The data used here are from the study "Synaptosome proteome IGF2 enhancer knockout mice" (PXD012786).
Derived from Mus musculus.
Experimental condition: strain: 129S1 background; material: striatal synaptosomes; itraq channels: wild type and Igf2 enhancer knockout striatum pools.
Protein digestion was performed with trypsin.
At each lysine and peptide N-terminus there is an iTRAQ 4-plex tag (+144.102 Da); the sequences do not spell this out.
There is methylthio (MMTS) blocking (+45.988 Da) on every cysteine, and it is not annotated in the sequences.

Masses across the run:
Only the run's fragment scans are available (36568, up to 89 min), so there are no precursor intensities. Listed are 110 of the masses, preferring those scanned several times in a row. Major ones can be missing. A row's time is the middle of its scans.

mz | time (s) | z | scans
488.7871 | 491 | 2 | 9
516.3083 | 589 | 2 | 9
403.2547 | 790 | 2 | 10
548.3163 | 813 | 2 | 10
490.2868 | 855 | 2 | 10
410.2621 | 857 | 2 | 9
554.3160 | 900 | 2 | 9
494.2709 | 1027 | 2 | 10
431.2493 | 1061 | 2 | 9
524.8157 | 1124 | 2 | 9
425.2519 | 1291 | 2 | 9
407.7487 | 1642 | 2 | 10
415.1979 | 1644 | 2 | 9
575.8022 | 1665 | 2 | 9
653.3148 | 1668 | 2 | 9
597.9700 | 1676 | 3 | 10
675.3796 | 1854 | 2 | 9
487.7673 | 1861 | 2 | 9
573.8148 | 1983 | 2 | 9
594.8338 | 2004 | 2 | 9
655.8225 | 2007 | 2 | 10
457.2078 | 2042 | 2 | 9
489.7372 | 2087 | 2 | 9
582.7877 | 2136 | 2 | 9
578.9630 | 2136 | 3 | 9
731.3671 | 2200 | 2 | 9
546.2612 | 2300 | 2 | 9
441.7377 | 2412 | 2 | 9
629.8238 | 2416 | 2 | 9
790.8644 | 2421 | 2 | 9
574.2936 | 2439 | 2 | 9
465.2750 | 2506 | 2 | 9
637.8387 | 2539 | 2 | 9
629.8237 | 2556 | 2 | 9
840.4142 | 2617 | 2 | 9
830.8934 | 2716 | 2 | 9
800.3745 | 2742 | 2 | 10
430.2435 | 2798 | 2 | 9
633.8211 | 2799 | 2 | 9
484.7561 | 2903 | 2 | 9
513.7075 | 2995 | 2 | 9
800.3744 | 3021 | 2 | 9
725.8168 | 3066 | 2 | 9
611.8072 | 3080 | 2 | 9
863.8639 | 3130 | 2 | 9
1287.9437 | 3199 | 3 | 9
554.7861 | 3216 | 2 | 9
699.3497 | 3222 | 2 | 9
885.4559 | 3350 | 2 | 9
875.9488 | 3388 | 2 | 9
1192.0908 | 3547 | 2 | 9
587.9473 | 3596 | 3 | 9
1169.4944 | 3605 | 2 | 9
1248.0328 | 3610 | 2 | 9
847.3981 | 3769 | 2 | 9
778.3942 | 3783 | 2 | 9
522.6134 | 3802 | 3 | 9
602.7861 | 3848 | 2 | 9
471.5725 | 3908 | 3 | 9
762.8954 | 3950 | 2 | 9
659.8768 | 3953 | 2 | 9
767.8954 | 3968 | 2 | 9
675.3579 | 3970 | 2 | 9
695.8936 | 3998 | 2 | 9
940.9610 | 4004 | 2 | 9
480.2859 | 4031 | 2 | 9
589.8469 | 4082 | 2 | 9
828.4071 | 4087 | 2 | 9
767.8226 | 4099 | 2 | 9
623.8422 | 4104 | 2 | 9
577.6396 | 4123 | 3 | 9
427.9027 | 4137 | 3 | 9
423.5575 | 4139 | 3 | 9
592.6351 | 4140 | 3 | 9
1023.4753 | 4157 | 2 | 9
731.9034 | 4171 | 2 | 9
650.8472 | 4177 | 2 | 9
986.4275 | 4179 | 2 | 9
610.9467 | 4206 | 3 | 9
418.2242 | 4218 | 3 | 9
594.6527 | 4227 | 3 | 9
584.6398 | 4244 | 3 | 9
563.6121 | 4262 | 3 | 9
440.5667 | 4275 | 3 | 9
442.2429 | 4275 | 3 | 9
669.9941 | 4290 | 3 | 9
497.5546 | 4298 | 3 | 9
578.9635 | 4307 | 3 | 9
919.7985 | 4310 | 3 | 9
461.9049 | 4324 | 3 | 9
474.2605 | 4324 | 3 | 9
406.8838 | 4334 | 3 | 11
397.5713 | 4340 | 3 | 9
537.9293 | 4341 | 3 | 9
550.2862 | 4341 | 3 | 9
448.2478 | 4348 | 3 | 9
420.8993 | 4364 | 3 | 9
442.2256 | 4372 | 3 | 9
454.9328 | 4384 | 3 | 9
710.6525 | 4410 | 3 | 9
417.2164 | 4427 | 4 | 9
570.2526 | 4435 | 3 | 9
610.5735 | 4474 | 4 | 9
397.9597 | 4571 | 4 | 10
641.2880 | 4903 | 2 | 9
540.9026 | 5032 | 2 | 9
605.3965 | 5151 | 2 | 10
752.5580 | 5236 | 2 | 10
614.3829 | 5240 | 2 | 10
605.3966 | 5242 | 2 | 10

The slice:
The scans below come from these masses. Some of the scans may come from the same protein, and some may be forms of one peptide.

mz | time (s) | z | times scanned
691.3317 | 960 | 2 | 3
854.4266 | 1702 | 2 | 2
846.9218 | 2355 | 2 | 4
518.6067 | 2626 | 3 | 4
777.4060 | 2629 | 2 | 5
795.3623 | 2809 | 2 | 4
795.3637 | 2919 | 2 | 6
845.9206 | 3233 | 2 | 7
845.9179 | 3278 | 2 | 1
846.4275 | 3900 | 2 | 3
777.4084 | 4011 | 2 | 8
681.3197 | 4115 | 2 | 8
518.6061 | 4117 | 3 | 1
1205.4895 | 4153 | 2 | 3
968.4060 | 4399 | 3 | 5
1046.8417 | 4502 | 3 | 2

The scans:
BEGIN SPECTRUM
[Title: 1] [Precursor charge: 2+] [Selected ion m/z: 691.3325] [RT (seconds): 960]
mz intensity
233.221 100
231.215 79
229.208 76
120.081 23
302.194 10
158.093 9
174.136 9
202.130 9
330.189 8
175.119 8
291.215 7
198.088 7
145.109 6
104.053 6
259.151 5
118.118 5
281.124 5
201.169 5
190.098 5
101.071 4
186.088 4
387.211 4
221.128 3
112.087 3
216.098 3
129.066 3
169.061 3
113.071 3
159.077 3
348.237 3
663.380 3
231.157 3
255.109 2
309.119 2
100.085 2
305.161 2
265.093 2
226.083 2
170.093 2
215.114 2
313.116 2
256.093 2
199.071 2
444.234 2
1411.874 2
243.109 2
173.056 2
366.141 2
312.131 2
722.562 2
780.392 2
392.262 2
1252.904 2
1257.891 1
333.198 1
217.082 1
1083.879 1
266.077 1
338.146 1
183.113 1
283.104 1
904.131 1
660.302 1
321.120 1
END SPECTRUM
Matched peaks:
175.119 y(1) +R
202.130 b(1) +G
259.151 b(2) +G
330.189 b(3) +A
387.211 b(4) +G
444.234 b(5) +G
660.302 b(7) +TD
158.093 y(1)-NH3
305.161 y(2)-NH3
174.136 a(1)
231.157 a(2)
302.194 a(3)
101.071 imm. Q
112.087 imm. R-NH3
120.081 imm. F
145.109 tag ion
Sequence: GGAGGTDGQGGTFR (99%)

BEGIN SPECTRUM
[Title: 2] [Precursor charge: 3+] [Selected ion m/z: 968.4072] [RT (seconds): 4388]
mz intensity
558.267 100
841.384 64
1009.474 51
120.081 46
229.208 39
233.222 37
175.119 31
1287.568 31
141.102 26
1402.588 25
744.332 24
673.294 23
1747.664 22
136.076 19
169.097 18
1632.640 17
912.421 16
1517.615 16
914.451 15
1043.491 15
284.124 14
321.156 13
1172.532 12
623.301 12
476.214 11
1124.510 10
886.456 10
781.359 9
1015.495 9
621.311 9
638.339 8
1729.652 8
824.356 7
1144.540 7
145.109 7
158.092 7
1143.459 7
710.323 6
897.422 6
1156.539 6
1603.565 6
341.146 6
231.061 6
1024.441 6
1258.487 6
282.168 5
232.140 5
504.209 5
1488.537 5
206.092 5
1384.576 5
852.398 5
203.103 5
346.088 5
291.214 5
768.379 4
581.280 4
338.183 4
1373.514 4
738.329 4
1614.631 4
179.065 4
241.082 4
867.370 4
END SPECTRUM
Matched peaks:
175.119 y(1) +R
338.183 y(2) +Y
558.267 y(4) +GY
673.294 y(5) +D
744.332 y(6) +A
841.384 y(7) +P
912.421 y(8) +A
1009.474 y(9) +P
1156.539 y(10) +F
232.140 b(1) +S
638.339 b(4) +YSR
914.451 b(6) +FE
1043.491 b(7) +E
1172.532 b(8) +E
1287.568 b(9) +D
1402.588 b(10) +D
1517.615 b(11) +D
1632.640 b(12) +D
1747.664 b(13) +D
158.092 y(1)-NH3
321.156 y(2)-NH3
824.356 y(7)-NH3
621.311 b(4)-NH3
768.379 b(5)-NH3
897.422 b(6)-NH3
1384.576 b(10)-H2O
1614.631 b(12)-H2O
1729.652 b(13)-H2O
886.456 a(6)
1015.495 a(7)
1144.540 a(8)
141.102 PA-CO internal
169.097 PA internal
231.061 DD internal
284.124 PAD internal
341.146 PADG internal
346.088 DDD internal
504.209 PADGY internal
120.081 imm. F
136.076 imm. Y
145.109 tag ion
Sequence: SYSRFEEEDDDDDFPAPADGYYR (99%)

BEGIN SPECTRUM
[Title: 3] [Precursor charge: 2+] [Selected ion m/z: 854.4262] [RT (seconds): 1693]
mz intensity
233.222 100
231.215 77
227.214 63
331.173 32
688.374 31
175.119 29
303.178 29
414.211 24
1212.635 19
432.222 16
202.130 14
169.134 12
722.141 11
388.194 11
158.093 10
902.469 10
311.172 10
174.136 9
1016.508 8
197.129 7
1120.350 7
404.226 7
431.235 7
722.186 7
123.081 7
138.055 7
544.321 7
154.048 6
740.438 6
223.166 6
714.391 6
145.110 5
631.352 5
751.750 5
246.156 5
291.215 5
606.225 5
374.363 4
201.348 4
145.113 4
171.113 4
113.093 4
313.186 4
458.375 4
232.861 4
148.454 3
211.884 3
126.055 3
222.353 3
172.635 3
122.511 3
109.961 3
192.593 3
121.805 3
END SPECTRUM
Matched peaks:
175.119 y(1) +R
246.156 y(2) +A
431.235 y(4) +GQ
544.321 y(5) +I
631.352 y(6) +S
202.130 b(1) +G
331.173 b(2) +E
432.222 b(3) +T
158.093 y(1)-NH3
714.391 y(7)-CH4SO
902.469 y(9)-CH4SO
1016.508 y(10)-CH4SO
1212.635 y(12)-CH4SO
414.211 b(3)-H2O
174.136 a(1)
303.178 a(2)
404.226 a(3)
311.172 PVN internal
145.110 tag ion
Sequence: GETPVNSTM(ox)SIGQAR (98%)

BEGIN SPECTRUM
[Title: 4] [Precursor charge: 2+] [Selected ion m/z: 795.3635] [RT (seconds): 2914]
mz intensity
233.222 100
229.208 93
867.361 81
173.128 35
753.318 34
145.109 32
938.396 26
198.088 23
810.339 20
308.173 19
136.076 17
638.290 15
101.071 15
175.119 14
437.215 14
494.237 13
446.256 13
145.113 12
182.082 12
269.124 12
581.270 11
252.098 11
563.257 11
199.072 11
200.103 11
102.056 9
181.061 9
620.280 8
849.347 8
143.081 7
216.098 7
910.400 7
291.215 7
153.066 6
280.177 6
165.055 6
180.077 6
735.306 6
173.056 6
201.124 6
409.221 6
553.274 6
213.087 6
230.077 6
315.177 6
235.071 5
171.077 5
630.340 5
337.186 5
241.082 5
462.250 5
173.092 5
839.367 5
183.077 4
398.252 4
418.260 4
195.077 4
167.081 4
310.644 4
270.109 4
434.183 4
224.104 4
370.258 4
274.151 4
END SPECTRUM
Matched peaks:
182.082 y(1) +Y
308.173 b(1) +Y
437.215 b(2) +E
494.237 b(3) +G
581.270 b(4) +S
638.290 b(5) +G
753.318 b(6) +D
810.339 b(7) +G
867.361 b(8) +G
938.396 b(9) +A
563.257 b(4)-H2O
620.280 b(5)-H2O
735.306 b(6)-H2O
849.347 b(8)-H2O
280.177 a(1)
409.221 a(2)
553.274 a(4)
839.367 a(8)
910.400 a(9)
200.103 GAA internal
230.077 GDG internal
101.071 imm. Q
102.056 imm. E
136.076 imm. Y
145.109 tag ion
Sequence: YEGSGDGGAAAQSLY (99%)

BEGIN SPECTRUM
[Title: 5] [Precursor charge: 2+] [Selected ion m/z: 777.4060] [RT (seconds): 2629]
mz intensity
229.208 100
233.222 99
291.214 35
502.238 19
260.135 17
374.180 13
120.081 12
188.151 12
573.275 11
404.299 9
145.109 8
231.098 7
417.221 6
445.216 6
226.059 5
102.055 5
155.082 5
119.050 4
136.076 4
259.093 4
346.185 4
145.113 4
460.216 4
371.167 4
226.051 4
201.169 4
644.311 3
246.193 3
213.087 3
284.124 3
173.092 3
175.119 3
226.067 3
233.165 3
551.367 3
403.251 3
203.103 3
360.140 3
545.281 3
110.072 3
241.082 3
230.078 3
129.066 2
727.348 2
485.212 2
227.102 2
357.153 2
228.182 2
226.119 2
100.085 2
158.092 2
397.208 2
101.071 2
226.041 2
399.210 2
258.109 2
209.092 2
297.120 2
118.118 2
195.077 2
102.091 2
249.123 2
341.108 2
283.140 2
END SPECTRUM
Matched peaks:
291.214 y(1) +K
404.299 y(2) +I
551.367 y(3) +F
260.135 b(1) +D
374.180 b(2) +N
445.216 b(3) +A
502.238 b(4) +G
573.275 b(5) +A
644.311 b(6) +A
357.153 b(2)-NH3
485.212 b(4)-NH3
727.348 b(7)-H2O
346.185 a(2)
417.221 a(3)
545.281 a(5)
360.140 TEE internal
102.055 imm. E
120.081 imm. F
145.109 tag ion
Sequence: DNAGAATEEFIK (99%)

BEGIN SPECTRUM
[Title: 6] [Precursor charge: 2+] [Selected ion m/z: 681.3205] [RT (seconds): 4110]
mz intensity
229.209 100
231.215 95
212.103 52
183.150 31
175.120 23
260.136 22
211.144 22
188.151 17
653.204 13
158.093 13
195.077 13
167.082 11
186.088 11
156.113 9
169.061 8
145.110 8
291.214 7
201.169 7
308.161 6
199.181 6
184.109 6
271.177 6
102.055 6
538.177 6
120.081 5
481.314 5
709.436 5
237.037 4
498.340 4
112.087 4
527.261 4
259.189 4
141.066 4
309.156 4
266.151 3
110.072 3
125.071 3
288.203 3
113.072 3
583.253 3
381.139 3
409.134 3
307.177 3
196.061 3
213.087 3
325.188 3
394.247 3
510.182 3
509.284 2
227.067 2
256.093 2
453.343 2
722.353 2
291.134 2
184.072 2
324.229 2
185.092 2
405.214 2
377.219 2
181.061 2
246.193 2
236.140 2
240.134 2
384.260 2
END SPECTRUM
Matched peaks:
175.120 y(1) +R
288.203 y(2) +I
498.340 y(4) +PL
709.436 y(6) +PN
260.136 b(1) +D
409.134 b(2) +C
538.177 b(3) +E
653.204 b(4) +D
158.093 y(1)-NH3
271.177 y(2)-NH3
384.260 y(3)-NH3
481.314 y(4)-NH3
381.139 a(2)
510.182 a(3)
102.055 imm. E
112.087 imm. R-NH3
145.110 tag ion
Sequence: DCEDPNPLIR (99%)

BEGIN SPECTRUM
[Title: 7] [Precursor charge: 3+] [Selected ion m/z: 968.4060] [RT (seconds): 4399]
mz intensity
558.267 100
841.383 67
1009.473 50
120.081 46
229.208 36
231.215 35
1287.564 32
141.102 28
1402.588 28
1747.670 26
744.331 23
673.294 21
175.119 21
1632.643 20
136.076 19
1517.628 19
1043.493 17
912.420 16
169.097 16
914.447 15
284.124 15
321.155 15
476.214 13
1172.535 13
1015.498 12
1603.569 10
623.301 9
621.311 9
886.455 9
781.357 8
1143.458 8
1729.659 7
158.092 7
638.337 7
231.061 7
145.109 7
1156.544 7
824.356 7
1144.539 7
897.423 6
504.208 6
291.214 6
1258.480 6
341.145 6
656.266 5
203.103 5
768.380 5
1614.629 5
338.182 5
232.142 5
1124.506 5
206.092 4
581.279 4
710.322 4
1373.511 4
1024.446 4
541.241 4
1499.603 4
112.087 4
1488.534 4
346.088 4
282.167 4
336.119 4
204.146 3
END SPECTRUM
The same precursor as scan 2 and at about the same time. Shared peaks include scan 2's y(2), y(4), y(5), y(6), y(7), y(8), y(9) and y(10).
Matched peaks:
175.119 y(1) +R
338.182 y(2) +Y
558.267 y(4) +GY
673.294 y(5) +D
744.331 y(6) +A
841.383 y(7) +P
912.420 y(8) +A
1009.473 y(9) +P
1156.544 y(10) +F
232.142 b(1) +S
638.337 b(4) +YSR
914.447 b(6) +FE
1043.493 b(7) +E
1172.535 b(8) +E
1287.564 b(9) +D
1402.588 b(10) +D
1517.628 b(11) +D
1632.643 b(12) +D
1747.670 b(13) +D
158.092 y(1)-NH3
321.155 y(2)-NH3
541.241 y(4)-NH3
656.266 y(5)-NH3
824.356 y(7)-NH3
621.311 b(4)-NH3
768.380 b(5)-NH3
897.423 b(6)-NH3
1499.603 b(11)-H2O
1614.629 b(12)-H2O
1729.659 b(13)-H2O
204.146 a(1)
886.455 a(6)
1015.498 a(7)
1144.539 a(8)
141.102 PA-CO internal
169.097 PA internal
231.061 DD internal
284.124 PAD internal
336.119 DGY internal
341.145 PADG internal
346.088 DDD internal
504.208 PADGY internal
112.087 imm. R-NH3
120.081 imm. F
136.076 imm. Y
145.109 tag ion
Sequence: SYSRFEEEDDDDDFPAPADGYYR (99%)

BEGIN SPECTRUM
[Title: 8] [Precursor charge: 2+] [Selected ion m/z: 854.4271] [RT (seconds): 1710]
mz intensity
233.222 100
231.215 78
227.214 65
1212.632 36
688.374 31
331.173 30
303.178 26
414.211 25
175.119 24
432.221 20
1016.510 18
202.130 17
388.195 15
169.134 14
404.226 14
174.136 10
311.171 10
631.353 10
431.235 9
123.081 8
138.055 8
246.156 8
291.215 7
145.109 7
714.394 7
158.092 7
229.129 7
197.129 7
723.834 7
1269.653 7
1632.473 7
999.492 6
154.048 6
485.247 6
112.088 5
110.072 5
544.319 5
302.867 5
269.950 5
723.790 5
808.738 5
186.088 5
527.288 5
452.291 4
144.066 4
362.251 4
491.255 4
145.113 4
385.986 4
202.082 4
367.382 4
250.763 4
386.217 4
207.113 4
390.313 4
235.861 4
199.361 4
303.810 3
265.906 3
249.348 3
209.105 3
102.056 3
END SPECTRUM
Same precursor as scan 3 and at about the same time. Recurring here: that scan's b(1), b(2), b(3), y(1), y(2), y(4), y(5) and y(6).
Matched peaks:
175.119 y(1) +R
246.156 y(2) +A
431.235 y(4) +GQ
544.319 y(5) +I
631.353 y(6) +S
202.130 b(1) +G
331.173 b(2) +E
432.221 b(3) +T
158.092 y(1)-NH3
229.129 y(2)-NH3
527.288 y(5)-NH3
714.394 y(7)-CH4SO
1016.510 y(10)-CH4SO
1212.632 y(12)-CH4SO
414.211 b(3)-H2O
174.136 a(1)
303.178 a(2)
404.226 a(3)
311.171 PVN internal
102.056 imm. E
112.088 imm. R-NH3
145.109 tag ion
Sequence: GETPVNSTM(ox)SIGQAR (98%)

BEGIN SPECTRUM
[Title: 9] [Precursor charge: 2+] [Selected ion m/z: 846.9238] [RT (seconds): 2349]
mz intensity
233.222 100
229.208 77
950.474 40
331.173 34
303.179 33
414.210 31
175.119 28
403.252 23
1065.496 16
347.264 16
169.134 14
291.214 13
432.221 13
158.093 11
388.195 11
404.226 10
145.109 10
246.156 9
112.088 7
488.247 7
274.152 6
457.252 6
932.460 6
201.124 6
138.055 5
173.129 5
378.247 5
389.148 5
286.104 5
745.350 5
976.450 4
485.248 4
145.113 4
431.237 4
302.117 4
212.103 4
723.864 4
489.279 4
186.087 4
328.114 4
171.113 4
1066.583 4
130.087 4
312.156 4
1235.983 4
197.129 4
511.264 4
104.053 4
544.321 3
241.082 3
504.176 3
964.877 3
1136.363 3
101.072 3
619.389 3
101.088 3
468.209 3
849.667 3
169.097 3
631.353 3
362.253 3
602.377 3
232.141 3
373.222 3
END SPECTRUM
Relative to scan 3, this peptide measures about 15.00 Da lighter. The peaks in common include scan 3's b(2), b(3), y(1), y(2), y(4), y(5) and y(6).
Matched peaks:
175.119 y(1) +R
246.156 y(2) +A
431.237 y(4) +GQ
544.321 y(5) +I
631.353 y(6) +S
950.474 y(9) +STM
1065.496 y(10) +N(deam)
331.173 b(2) +GE
432.221 b(3) +T
158.093 y(1)-NH3
932.460 y(9)-H2O
414.210 b(3)-H2O
511.264 b(4)-H2O
303.179 a(2)
404.226 a(3)
312.156 PVN(deam) internal
101.072 imm. Q
104.053 imm. M
112.088 imm. R-NH3
145.109 tag ion
Sequence: GETPVN(deam)STMSIGQAR (90%)

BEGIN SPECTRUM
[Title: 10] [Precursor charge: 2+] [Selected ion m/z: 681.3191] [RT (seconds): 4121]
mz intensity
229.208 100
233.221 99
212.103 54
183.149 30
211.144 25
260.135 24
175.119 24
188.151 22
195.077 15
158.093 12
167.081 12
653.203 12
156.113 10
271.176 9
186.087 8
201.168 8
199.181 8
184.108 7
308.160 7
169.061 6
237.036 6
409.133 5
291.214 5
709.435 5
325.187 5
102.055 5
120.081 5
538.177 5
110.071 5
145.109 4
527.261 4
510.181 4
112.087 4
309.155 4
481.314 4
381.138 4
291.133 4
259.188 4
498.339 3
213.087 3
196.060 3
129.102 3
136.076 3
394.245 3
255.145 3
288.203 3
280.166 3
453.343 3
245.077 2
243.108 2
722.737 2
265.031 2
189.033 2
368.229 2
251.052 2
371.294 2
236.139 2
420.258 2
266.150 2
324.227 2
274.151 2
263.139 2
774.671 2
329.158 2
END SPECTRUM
The same precursor as scan 6 and at about the same time. The peaks in common include scan 6's b(1), b(2), b(3), b(4), y(1), y(2), y(4) and y(6).
Matched peaks:
175.119 y(1) +R
288.203 y(2) +I
498.339 y(4) +PL
709.435 y(6) +PN
260.135 b(1) +D
409.133 b(2) +C
538.177 b(3) +E
653.203 b(4) +D
158.093 y(1)-NH3
271.176 y(2)-NH3
481.314 y(4)-NH3
381.138 a(2)
510.181 a(3)
102.055 imm. E
112.087 imm. R-NH3
145.109 tag ion
Sequence: DCEDPNPLIR (99%)

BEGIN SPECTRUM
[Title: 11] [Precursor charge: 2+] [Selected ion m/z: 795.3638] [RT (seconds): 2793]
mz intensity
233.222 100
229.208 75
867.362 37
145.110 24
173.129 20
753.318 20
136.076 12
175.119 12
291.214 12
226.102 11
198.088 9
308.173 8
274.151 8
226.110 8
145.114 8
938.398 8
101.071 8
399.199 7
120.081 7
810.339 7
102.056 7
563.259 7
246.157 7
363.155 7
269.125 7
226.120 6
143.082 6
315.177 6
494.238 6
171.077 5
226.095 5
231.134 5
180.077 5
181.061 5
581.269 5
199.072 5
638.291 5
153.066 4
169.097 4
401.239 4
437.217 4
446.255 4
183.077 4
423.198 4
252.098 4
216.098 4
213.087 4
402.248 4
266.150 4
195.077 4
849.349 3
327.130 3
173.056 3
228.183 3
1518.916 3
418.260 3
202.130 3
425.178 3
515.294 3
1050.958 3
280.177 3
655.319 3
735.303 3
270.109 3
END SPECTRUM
Same precursor as scan 4, but 2 min earlier. The peaks in common include scan 4's b(2), b(3), b(4), b(5), b(6), b(7), b(8) and b(9).
Matched peaks:
308.173 b(1) +Y
437.217 b(2) +E
494.238 b(3) +G
581.269 b(4) +S
638.291 b(5) +G
753.318 b(6) +D
810.339 b(7) +G
867.362 b(8) +G
938.398 b(9) +A
563.259 b(4)-H2O
735.303 b(6)-H2O
849.349 b(8)-H2O
280.177 a(1)
101.071 imm. Q
102.056 imm. E
136.076 imm. Y
145.110 tag ion
Sequence: YEGSGDGGAAAQSLY (99%)

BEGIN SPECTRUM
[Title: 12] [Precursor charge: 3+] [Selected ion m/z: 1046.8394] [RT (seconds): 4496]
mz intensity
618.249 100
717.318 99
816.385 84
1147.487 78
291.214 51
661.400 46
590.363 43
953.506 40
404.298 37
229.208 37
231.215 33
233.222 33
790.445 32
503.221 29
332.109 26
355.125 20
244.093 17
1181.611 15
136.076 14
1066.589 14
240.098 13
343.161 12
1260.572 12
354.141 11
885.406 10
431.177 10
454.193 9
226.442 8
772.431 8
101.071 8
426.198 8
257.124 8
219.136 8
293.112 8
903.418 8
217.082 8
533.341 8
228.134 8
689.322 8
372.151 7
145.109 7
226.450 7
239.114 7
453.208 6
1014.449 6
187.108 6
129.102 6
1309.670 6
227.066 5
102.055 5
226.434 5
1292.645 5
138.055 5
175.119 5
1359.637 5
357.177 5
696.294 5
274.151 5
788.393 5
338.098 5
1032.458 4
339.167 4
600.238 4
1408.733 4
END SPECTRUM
Matched peaks:
291.214 y(1) +K
404.298 y(2) +L
533.341 y(3) +E
590.363 y(4) +G
661.400 y(5) +A
790.445 y(6) +E
953.506 y(7) +Y
1066.589 y(8) +L
1181.611 y(9) +D
1309.670 y(10) +Q
1408.733 y(11) +V
274.151 b(1) +E
503.221 b(3) +ND
618.249 b(4) +D
717.318 b(5) +V
816.385 b(6) +V
903.418 b(7) +S
1032.458 b(8) +E
1147.487 b(9) +D
1260.572 b(10) +L
1359.637 b(11) +V
772.431 y(6)-H2O
1292.645 y(10)-NH3
600.238 b(4)-H2O
885.406 b(7)-H2O
1014.449 b(8)-H2O
689.322 a(5)
788.393 a(6)
187.108 VS internal
217.082 SE internal
228.134 VQ internal
244.093 QD internal
257.124 QQ internal
293.112 YE internal
332.109 SED internal
343.161 QDV internal
357.177 QDL internal
372.151 QQD internal
431.177 VSED internal
101.071 imm. Q
102.055 imm. E
136.076 imm. Y
145.109 tag ion
Sequence: ENDDVVSEDLVQQDVQDLYEAGELK (90%)

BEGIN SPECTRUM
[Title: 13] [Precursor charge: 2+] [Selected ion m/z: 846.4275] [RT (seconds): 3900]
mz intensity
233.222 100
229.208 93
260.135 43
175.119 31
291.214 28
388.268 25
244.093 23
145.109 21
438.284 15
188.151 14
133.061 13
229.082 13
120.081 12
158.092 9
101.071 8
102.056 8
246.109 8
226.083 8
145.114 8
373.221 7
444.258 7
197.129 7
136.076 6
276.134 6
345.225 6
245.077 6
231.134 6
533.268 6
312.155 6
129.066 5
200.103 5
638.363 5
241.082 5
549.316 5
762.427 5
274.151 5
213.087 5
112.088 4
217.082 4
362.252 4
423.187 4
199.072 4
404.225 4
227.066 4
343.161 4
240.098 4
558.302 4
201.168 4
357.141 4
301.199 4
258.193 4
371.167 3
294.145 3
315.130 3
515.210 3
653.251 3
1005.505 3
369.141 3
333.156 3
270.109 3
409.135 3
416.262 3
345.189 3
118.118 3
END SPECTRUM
Matched peaks:
175.119 y(1) +R
416.262 y(3) +QI
762.427 y(6) +AQF
1005.505 y(8) +NE
260.135 b(1) +D
373.221 b(2) +I
444.258 b(3) +A
558.302 b(4) +N
158.092 y(1)-NH3
345.225 a(2)
101.071 imm. Q
102.056 imm. E
112.088 imm. R-NH3
120.081 imm. F
145.109 tag ion
Sequence: DIANENEAQFQIR (99%)

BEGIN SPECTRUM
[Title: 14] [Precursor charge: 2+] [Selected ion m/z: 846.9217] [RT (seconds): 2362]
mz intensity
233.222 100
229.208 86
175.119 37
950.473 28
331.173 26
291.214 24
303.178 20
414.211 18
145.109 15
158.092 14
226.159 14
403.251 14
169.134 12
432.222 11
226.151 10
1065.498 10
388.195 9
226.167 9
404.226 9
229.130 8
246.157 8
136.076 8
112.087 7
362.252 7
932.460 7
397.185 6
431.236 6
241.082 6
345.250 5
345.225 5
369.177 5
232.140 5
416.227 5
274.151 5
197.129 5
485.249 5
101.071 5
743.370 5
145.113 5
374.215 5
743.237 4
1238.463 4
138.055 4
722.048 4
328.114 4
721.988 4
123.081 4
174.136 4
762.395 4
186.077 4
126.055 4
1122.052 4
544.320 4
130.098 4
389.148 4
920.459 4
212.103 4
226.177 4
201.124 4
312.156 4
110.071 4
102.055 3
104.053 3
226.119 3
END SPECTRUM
The same precursor as scan 9 and at about the same time. Recurring here: that scan's b(2), b(3), y(1), y(2), y(4), y(5), y(9) and y(10).
Matched peaks:
175.119 y(1) +R
246.157 y(2) +A
374.215 y(3) +Q
431.236 y(4) +G
544.320 y(5) +I
762.395 y(7) +MS
950.473 y(9) +ST
1065.498 y(10) +N(deam)
331.173 b(2) +GE
432.222 b(3) +T
743.370 b(6) +PVN(deam)
158.092 y(1)-NH3
229.130 y(2)-NH3
932.460 y(9)-H2O
414.211 b(3)-H2O
174.136 a(1)
303.178 a(2)
404.226 a(3)
312.156 PVN(deam) internal
101.071 imm. Q
102.055 imm. E
104.053 imm. M
112.087 imm. R-NH3
145.109 tag ion
Sequence: GETPVN(deam)STMSIGQAR (90%)

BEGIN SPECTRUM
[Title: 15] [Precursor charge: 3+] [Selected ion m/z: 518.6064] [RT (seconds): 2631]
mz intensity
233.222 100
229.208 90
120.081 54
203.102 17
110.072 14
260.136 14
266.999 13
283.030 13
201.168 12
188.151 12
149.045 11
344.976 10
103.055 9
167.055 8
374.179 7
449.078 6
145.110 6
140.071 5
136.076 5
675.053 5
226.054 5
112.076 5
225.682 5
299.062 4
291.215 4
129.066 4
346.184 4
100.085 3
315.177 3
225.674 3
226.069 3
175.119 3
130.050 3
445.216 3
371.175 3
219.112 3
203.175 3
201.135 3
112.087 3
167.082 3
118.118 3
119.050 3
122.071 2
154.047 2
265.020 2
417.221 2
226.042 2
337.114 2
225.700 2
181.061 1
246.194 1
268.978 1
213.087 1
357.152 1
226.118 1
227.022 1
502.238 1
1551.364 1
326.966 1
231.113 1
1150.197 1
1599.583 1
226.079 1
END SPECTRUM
The same neutral mass as scan 5, in a different charge state and at about the same time. Recurring here: that scan's b(1), b(2), b(3), b(4) and y(1).
Matched peaks:
291.215 y(1) +K
260.136 b(1) +D
374.179 b(2) +N
445.216 b(3) +A
502.238 b(4) +G
357.152 b(2)-NH3
346.184 a(2)
417.221 a(3)
120.081 imm. F
145.110 tag ion
Sequence: DNAGAATEEFIK (90%)

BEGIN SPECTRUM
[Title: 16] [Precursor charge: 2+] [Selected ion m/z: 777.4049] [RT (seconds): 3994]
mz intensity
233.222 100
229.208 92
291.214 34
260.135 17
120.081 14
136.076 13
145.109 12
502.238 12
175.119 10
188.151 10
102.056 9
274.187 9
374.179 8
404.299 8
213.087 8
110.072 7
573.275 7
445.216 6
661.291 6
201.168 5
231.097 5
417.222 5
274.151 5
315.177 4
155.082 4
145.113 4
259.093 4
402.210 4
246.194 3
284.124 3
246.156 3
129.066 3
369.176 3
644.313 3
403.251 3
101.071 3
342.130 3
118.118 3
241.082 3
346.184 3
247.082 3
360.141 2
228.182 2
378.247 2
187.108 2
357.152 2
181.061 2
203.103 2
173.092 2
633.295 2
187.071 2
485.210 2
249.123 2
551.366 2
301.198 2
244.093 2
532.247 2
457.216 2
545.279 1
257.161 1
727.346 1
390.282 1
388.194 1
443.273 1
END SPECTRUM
Same neutral mass as scan 15, in a different charge state, but 23 min later. The peaks in common include that scan's b(1), b(2), b(3), b(4) and y(1).
Matched peaks:
291.214 y(1) +K
404.299 y(2) +I
551.366 y(3) +F
260.135 b(1) +D
374.179 b(2) +N
445.216 b(3) +A
502.238 b(4) +G
573.275 b(5) +A
644.313 b(6) +A
274.187 y(1)-NH3
357.152 b(2)-NH3
485.210 b(4)-NH3
727.346 b(7)-H2O
346.184 a(2)
417.222 a(3)
545.279 a(5)
342.130 TEE-H2O internal
360.141 TEE internal
102.056 imm. E
120.081 imm. F
145.109 tag ion
Sequence: DNAGAATEEFIK (99%)

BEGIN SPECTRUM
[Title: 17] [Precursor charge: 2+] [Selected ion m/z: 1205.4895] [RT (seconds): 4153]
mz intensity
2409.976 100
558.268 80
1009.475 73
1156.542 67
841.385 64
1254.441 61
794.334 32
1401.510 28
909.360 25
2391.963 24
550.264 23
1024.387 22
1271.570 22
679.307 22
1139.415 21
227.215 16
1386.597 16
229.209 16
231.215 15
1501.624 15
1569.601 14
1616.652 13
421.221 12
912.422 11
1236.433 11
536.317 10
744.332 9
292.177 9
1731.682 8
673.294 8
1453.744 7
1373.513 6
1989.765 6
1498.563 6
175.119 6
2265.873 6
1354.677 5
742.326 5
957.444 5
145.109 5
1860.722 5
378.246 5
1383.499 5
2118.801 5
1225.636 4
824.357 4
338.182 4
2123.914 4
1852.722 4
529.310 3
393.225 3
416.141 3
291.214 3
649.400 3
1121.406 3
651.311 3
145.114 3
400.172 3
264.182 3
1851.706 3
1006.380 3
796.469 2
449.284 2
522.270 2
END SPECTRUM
Against scan 7, the neutral mass is about 493.23 Da lighter. The peaks in common include that scan's y(2), y(4), y(5), y(6), y(7), y(8), y(9) and y(10). Moved by the same mass: scan 7's b(6) to 421.221 (b(2) here), b(7) to 550.264 (b(3) here), b(8) to 679.307 (b(4) here), b(9) to 794.334 (b(5) here), b(10) to 909.360 (b(6) here).
Matched peaks:
175.119 y(1) +R
338.182 y(2) +Y
558.268 y(4) +GY
673.294 y(5) +D
744.332 y(6) +A
841.385 y(7) +P
912.422 y(8) +A
1009.475 y(9) +P
1156.542 y(10) +F
1271.570 y(11) +D
1386.597 y(12) +D
1501.624 y(13) +D
1616.652 y(14) +D
1731.682 y(15) +D
1860.722 y(16) +E
1989.765 y(17) +E
2118.801 y(18) +E
292.177 b(1) +F
421.221 b(2) +E
550.264 b(3) +E
679.307 b(4) +E
794.334 b(5) +D
909.360 b(6) +D
1024.387 b(7) +D
1139.415 b(8) +D
1254.441 b(9) +D
1401.510 b(10) +F
1498.563 b(11) +P
1569.601 b(12) +A
1852.722 b(15) +PAD
824.357 y(7)-NH3
1006.380 b(7)-H2O
1121.406 b(8)-H2O
1236.433 b(9)-H2O
1383.499 b(10)-H2O
264.182 a(1)
393.225 a(2)
522.270 a(3)
651.311 a(4)
1373.513 a(10)
2409.976 prec
145.109 tag ion
Sequence: FEEEDDDDDFPAPADGYYR (99%)

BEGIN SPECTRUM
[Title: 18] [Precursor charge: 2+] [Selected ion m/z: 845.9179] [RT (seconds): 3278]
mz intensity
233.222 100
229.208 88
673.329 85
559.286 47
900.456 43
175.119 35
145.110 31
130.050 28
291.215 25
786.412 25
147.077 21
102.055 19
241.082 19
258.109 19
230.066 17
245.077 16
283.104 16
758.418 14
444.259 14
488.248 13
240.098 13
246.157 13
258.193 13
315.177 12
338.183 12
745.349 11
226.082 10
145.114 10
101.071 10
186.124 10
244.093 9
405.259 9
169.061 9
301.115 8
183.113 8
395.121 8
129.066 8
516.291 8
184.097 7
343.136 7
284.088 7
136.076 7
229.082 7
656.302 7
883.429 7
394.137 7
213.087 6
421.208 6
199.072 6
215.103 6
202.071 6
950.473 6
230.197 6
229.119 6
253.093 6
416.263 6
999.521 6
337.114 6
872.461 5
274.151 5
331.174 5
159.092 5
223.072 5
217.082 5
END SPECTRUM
Matched peaks:
175.119 y(1) +R
488.248 b(3) +VQ(deam)D
102.055 imm. E
136.076 imm. Y
145.110 tag ion
Sequence: VQ(deam)DEYSRRSYSR (30%) or anything else (70%)

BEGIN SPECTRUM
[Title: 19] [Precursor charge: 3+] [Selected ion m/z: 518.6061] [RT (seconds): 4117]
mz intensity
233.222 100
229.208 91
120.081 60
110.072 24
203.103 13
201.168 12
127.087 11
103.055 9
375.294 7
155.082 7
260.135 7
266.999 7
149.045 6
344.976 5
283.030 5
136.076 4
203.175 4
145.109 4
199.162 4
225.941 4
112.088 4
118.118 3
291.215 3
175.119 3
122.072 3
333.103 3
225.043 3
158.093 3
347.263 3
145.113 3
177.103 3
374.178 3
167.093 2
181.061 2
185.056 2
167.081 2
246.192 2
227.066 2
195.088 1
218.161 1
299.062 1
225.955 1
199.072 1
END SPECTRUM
Same precursor as scan 15, but 25 min later. Shared peaks include scan 15's b(1), b(2) and y(1).
Matched peaks:
291.215 y(1) +K
260.135 b(1) +D
374.178 b(2) +N
120.081 imm. F
145.109 tag ion
Sequence: DNAGAATEEFIK (90%)

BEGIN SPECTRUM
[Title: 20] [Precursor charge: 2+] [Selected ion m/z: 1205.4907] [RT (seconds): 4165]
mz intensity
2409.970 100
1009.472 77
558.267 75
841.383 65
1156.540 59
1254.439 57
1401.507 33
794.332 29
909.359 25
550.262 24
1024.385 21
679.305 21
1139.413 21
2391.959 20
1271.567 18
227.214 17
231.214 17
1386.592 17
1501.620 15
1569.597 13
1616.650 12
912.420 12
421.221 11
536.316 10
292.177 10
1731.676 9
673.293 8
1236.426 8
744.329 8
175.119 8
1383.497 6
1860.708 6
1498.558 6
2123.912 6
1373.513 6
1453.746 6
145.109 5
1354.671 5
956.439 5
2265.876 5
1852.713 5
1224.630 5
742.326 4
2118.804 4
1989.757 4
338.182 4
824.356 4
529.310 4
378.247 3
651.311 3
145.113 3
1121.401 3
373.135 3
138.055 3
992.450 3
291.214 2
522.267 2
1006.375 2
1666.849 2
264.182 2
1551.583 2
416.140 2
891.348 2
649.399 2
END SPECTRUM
The same precursor as scan 17 and at about the same time. The peaks in common include that scan's y(11), y(12), y(13), y(14), y(15), y(16), y(17) and y(18).
Matched peaks:
175.119 y(1) +R
338.182 y(2) +Y
558.267 y(4) +GY
673.293 y(5) +D
744.329 y(6) +A
841.383 y(7) +P
912.420 y(8) +A
1009.472 y(9) +P
1156.540 y(10) +F
1271.567 y(11) +D
1386.592 y(12) +D
1501.620 y(13) +D
1616.650 y(14) +D
1731.676 y(15) +D
1860.708 y(16) +E
1989.757 y(17) +E
2118.804 y(18) +E
292.177 b(1) +F
421.221 b(2) +E
550.262 b(3) +E
679.305 b(4) +E
794.332 b(5) +D
909.359 b(6) +D
1024.385 b(7) +D
1139.413 b(8) +D
1254.439 b(9) +D
1401.507 b(10) +F
1498.558 b(11) +P
1569.597 b(12) +A
1852.713 b(15) +PAD
824.356 y(7)-NH3
992.450 y(9)-NH3
891.348 b(6)-H2O
1006.375 b(7)-H2O
1121.401 b(8)-H2O
1236.426 b(9)-H2O
1383.497 b(10)-H2O
1551.583 b(12)-H2O
264.182 a(1)
522.267 a(3)
651.311 a(4)
1373.513 a(10)
2409.970 prec
145.109 tag ion
Sequence: FEEEDDDDDFPAPADGYYR (99%)

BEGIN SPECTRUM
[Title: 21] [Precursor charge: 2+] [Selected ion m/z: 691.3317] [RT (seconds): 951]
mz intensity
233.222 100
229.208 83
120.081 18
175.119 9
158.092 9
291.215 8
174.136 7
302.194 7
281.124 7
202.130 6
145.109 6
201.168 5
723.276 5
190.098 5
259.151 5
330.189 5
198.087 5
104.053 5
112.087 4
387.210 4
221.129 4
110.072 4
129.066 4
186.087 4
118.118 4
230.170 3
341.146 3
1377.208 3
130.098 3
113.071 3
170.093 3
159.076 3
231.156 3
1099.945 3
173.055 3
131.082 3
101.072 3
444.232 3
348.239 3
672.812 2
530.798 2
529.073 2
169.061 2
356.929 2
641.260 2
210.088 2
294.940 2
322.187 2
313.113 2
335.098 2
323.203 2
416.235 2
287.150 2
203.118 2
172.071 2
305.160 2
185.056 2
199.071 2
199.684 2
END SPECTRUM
Same precursor as scan 1 and at about the same time. Recurring here: scan 1's b(1), b(2), b(3), b(4), b(5) and y(1).
Matched peaks:
175.119 y(1) +R
322.187 y(2) +F
202.130 b(1) +G
259.151 b(2) +G
330.189 b(3) +A
387.210 b(4) +G
444.232 b(5) +G
158.092 y(1)-NH3
305.160 y(2)-NH3
174.136 a(1)
231.156 a(2)
302.194 a(3)
416.235 a(5)
101.072 imm. Q
112.087 imm. R-NH3
120.081 imm. F
145.109 tag ion
Sequence: GGAGGTDGQGGTFR (99%)

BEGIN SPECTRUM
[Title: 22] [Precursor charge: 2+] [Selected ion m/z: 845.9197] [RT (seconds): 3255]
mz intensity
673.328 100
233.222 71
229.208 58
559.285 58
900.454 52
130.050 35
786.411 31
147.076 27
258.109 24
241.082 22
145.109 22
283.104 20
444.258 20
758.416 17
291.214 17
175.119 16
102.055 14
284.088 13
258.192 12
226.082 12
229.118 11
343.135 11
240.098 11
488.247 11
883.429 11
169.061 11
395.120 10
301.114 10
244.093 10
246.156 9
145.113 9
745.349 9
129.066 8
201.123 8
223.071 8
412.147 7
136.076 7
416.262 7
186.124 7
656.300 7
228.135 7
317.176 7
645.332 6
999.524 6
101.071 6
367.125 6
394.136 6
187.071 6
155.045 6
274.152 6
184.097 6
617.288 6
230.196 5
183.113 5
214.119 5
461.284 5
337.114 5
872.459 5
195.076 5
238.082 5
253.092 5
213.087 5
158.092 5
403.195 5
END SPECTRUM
Matched peaks:
175.119 y(1) +R
488.247 b(3) +VQ(deam)D
617.288 b(4) +E
158.092 y(1)-NH3
102.055 imm. E
136.076 imm. Y
145.109 tag ion
Sequence: VQ(deam)DEYSRRSYSR (45%) or anything else (55%)

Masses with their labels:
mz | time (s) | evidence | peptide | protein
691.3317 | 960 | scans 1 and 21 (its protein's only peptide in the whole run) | GGAGGTDGQGGTFR | Dnajb4 (rests on one peptide)
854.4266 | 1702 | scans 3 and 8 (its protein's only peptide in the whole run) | GETPVNSTM(ox)SIGQAR | Gng3 (rests on one peptide)
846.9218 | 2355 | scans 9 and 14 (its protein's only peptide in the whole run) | GETPVN(deam)STMSIGQAR | Gng3 (rests on one peptide)
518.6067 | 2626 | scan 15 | DNAGAATEEFIK | Aldoc
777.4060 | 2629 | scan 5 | DNAGAATEEFIK | Aldoc
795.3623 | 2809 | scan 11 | YEGSGDGGAAAQSLY | Aldoc
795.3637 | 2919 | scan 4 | YEGSGDGGAAAQSLY | Aldoc
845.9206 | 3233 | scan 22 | VQ(deam)DEYSRRSYSR (only a guess) | Sv2a, if the peptide is right
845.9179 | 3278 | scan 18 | VQ(deam)DEYSRRSYSR (only a guess) | Sv2a, if the peptide is right
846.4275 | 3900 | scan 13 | DIANENEAQFQIR | Ap1b1
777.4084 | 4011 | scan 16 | DNAGAATEEFIK | Aldoc
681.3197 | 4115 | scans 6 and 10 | DCEDPNPLIR | Ap1b1 (or a close relative)
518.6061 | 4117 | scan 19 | DNAGAATEEFIK | Aldoc
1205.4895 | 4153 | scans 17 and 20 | FEEEDDDDDFPAPADGYYR | Sv2a
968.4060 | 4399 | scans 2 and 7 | SYSRFEEEDDDDDFPAPADGYYR | Sv2a
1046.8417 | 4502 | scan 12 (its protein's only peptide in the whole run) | ENDDVVSEDLVQQDVQDLYEAGELK | Anxa6 (rests on one peptide)

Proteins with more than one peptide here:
- Scans 2, 7, 17 and 20: 2 peptides of Synaptic vesicle glycoprotein 2A (Sv2a, Q9JIS5). These scans cover residues 45-67 of its 742 residues. Scans 18 and 22 may belong here too.
- Scans 4, 5, 11, 15, 16 and 19: 2 peptides of Fructose-bisphosphate aldolase C (Aldoc, P05063). These scans cover residues 319-330 and 343-357 of its 363 residues.
- Scans 6, 10 and 13: 2 peptides of AP-1 complex subunit beta-1 (Ap1b1, O35643). These scans cover residues 94-103 and 849-861 of its 943 residues. 1 of the peptides could also come from a close relative.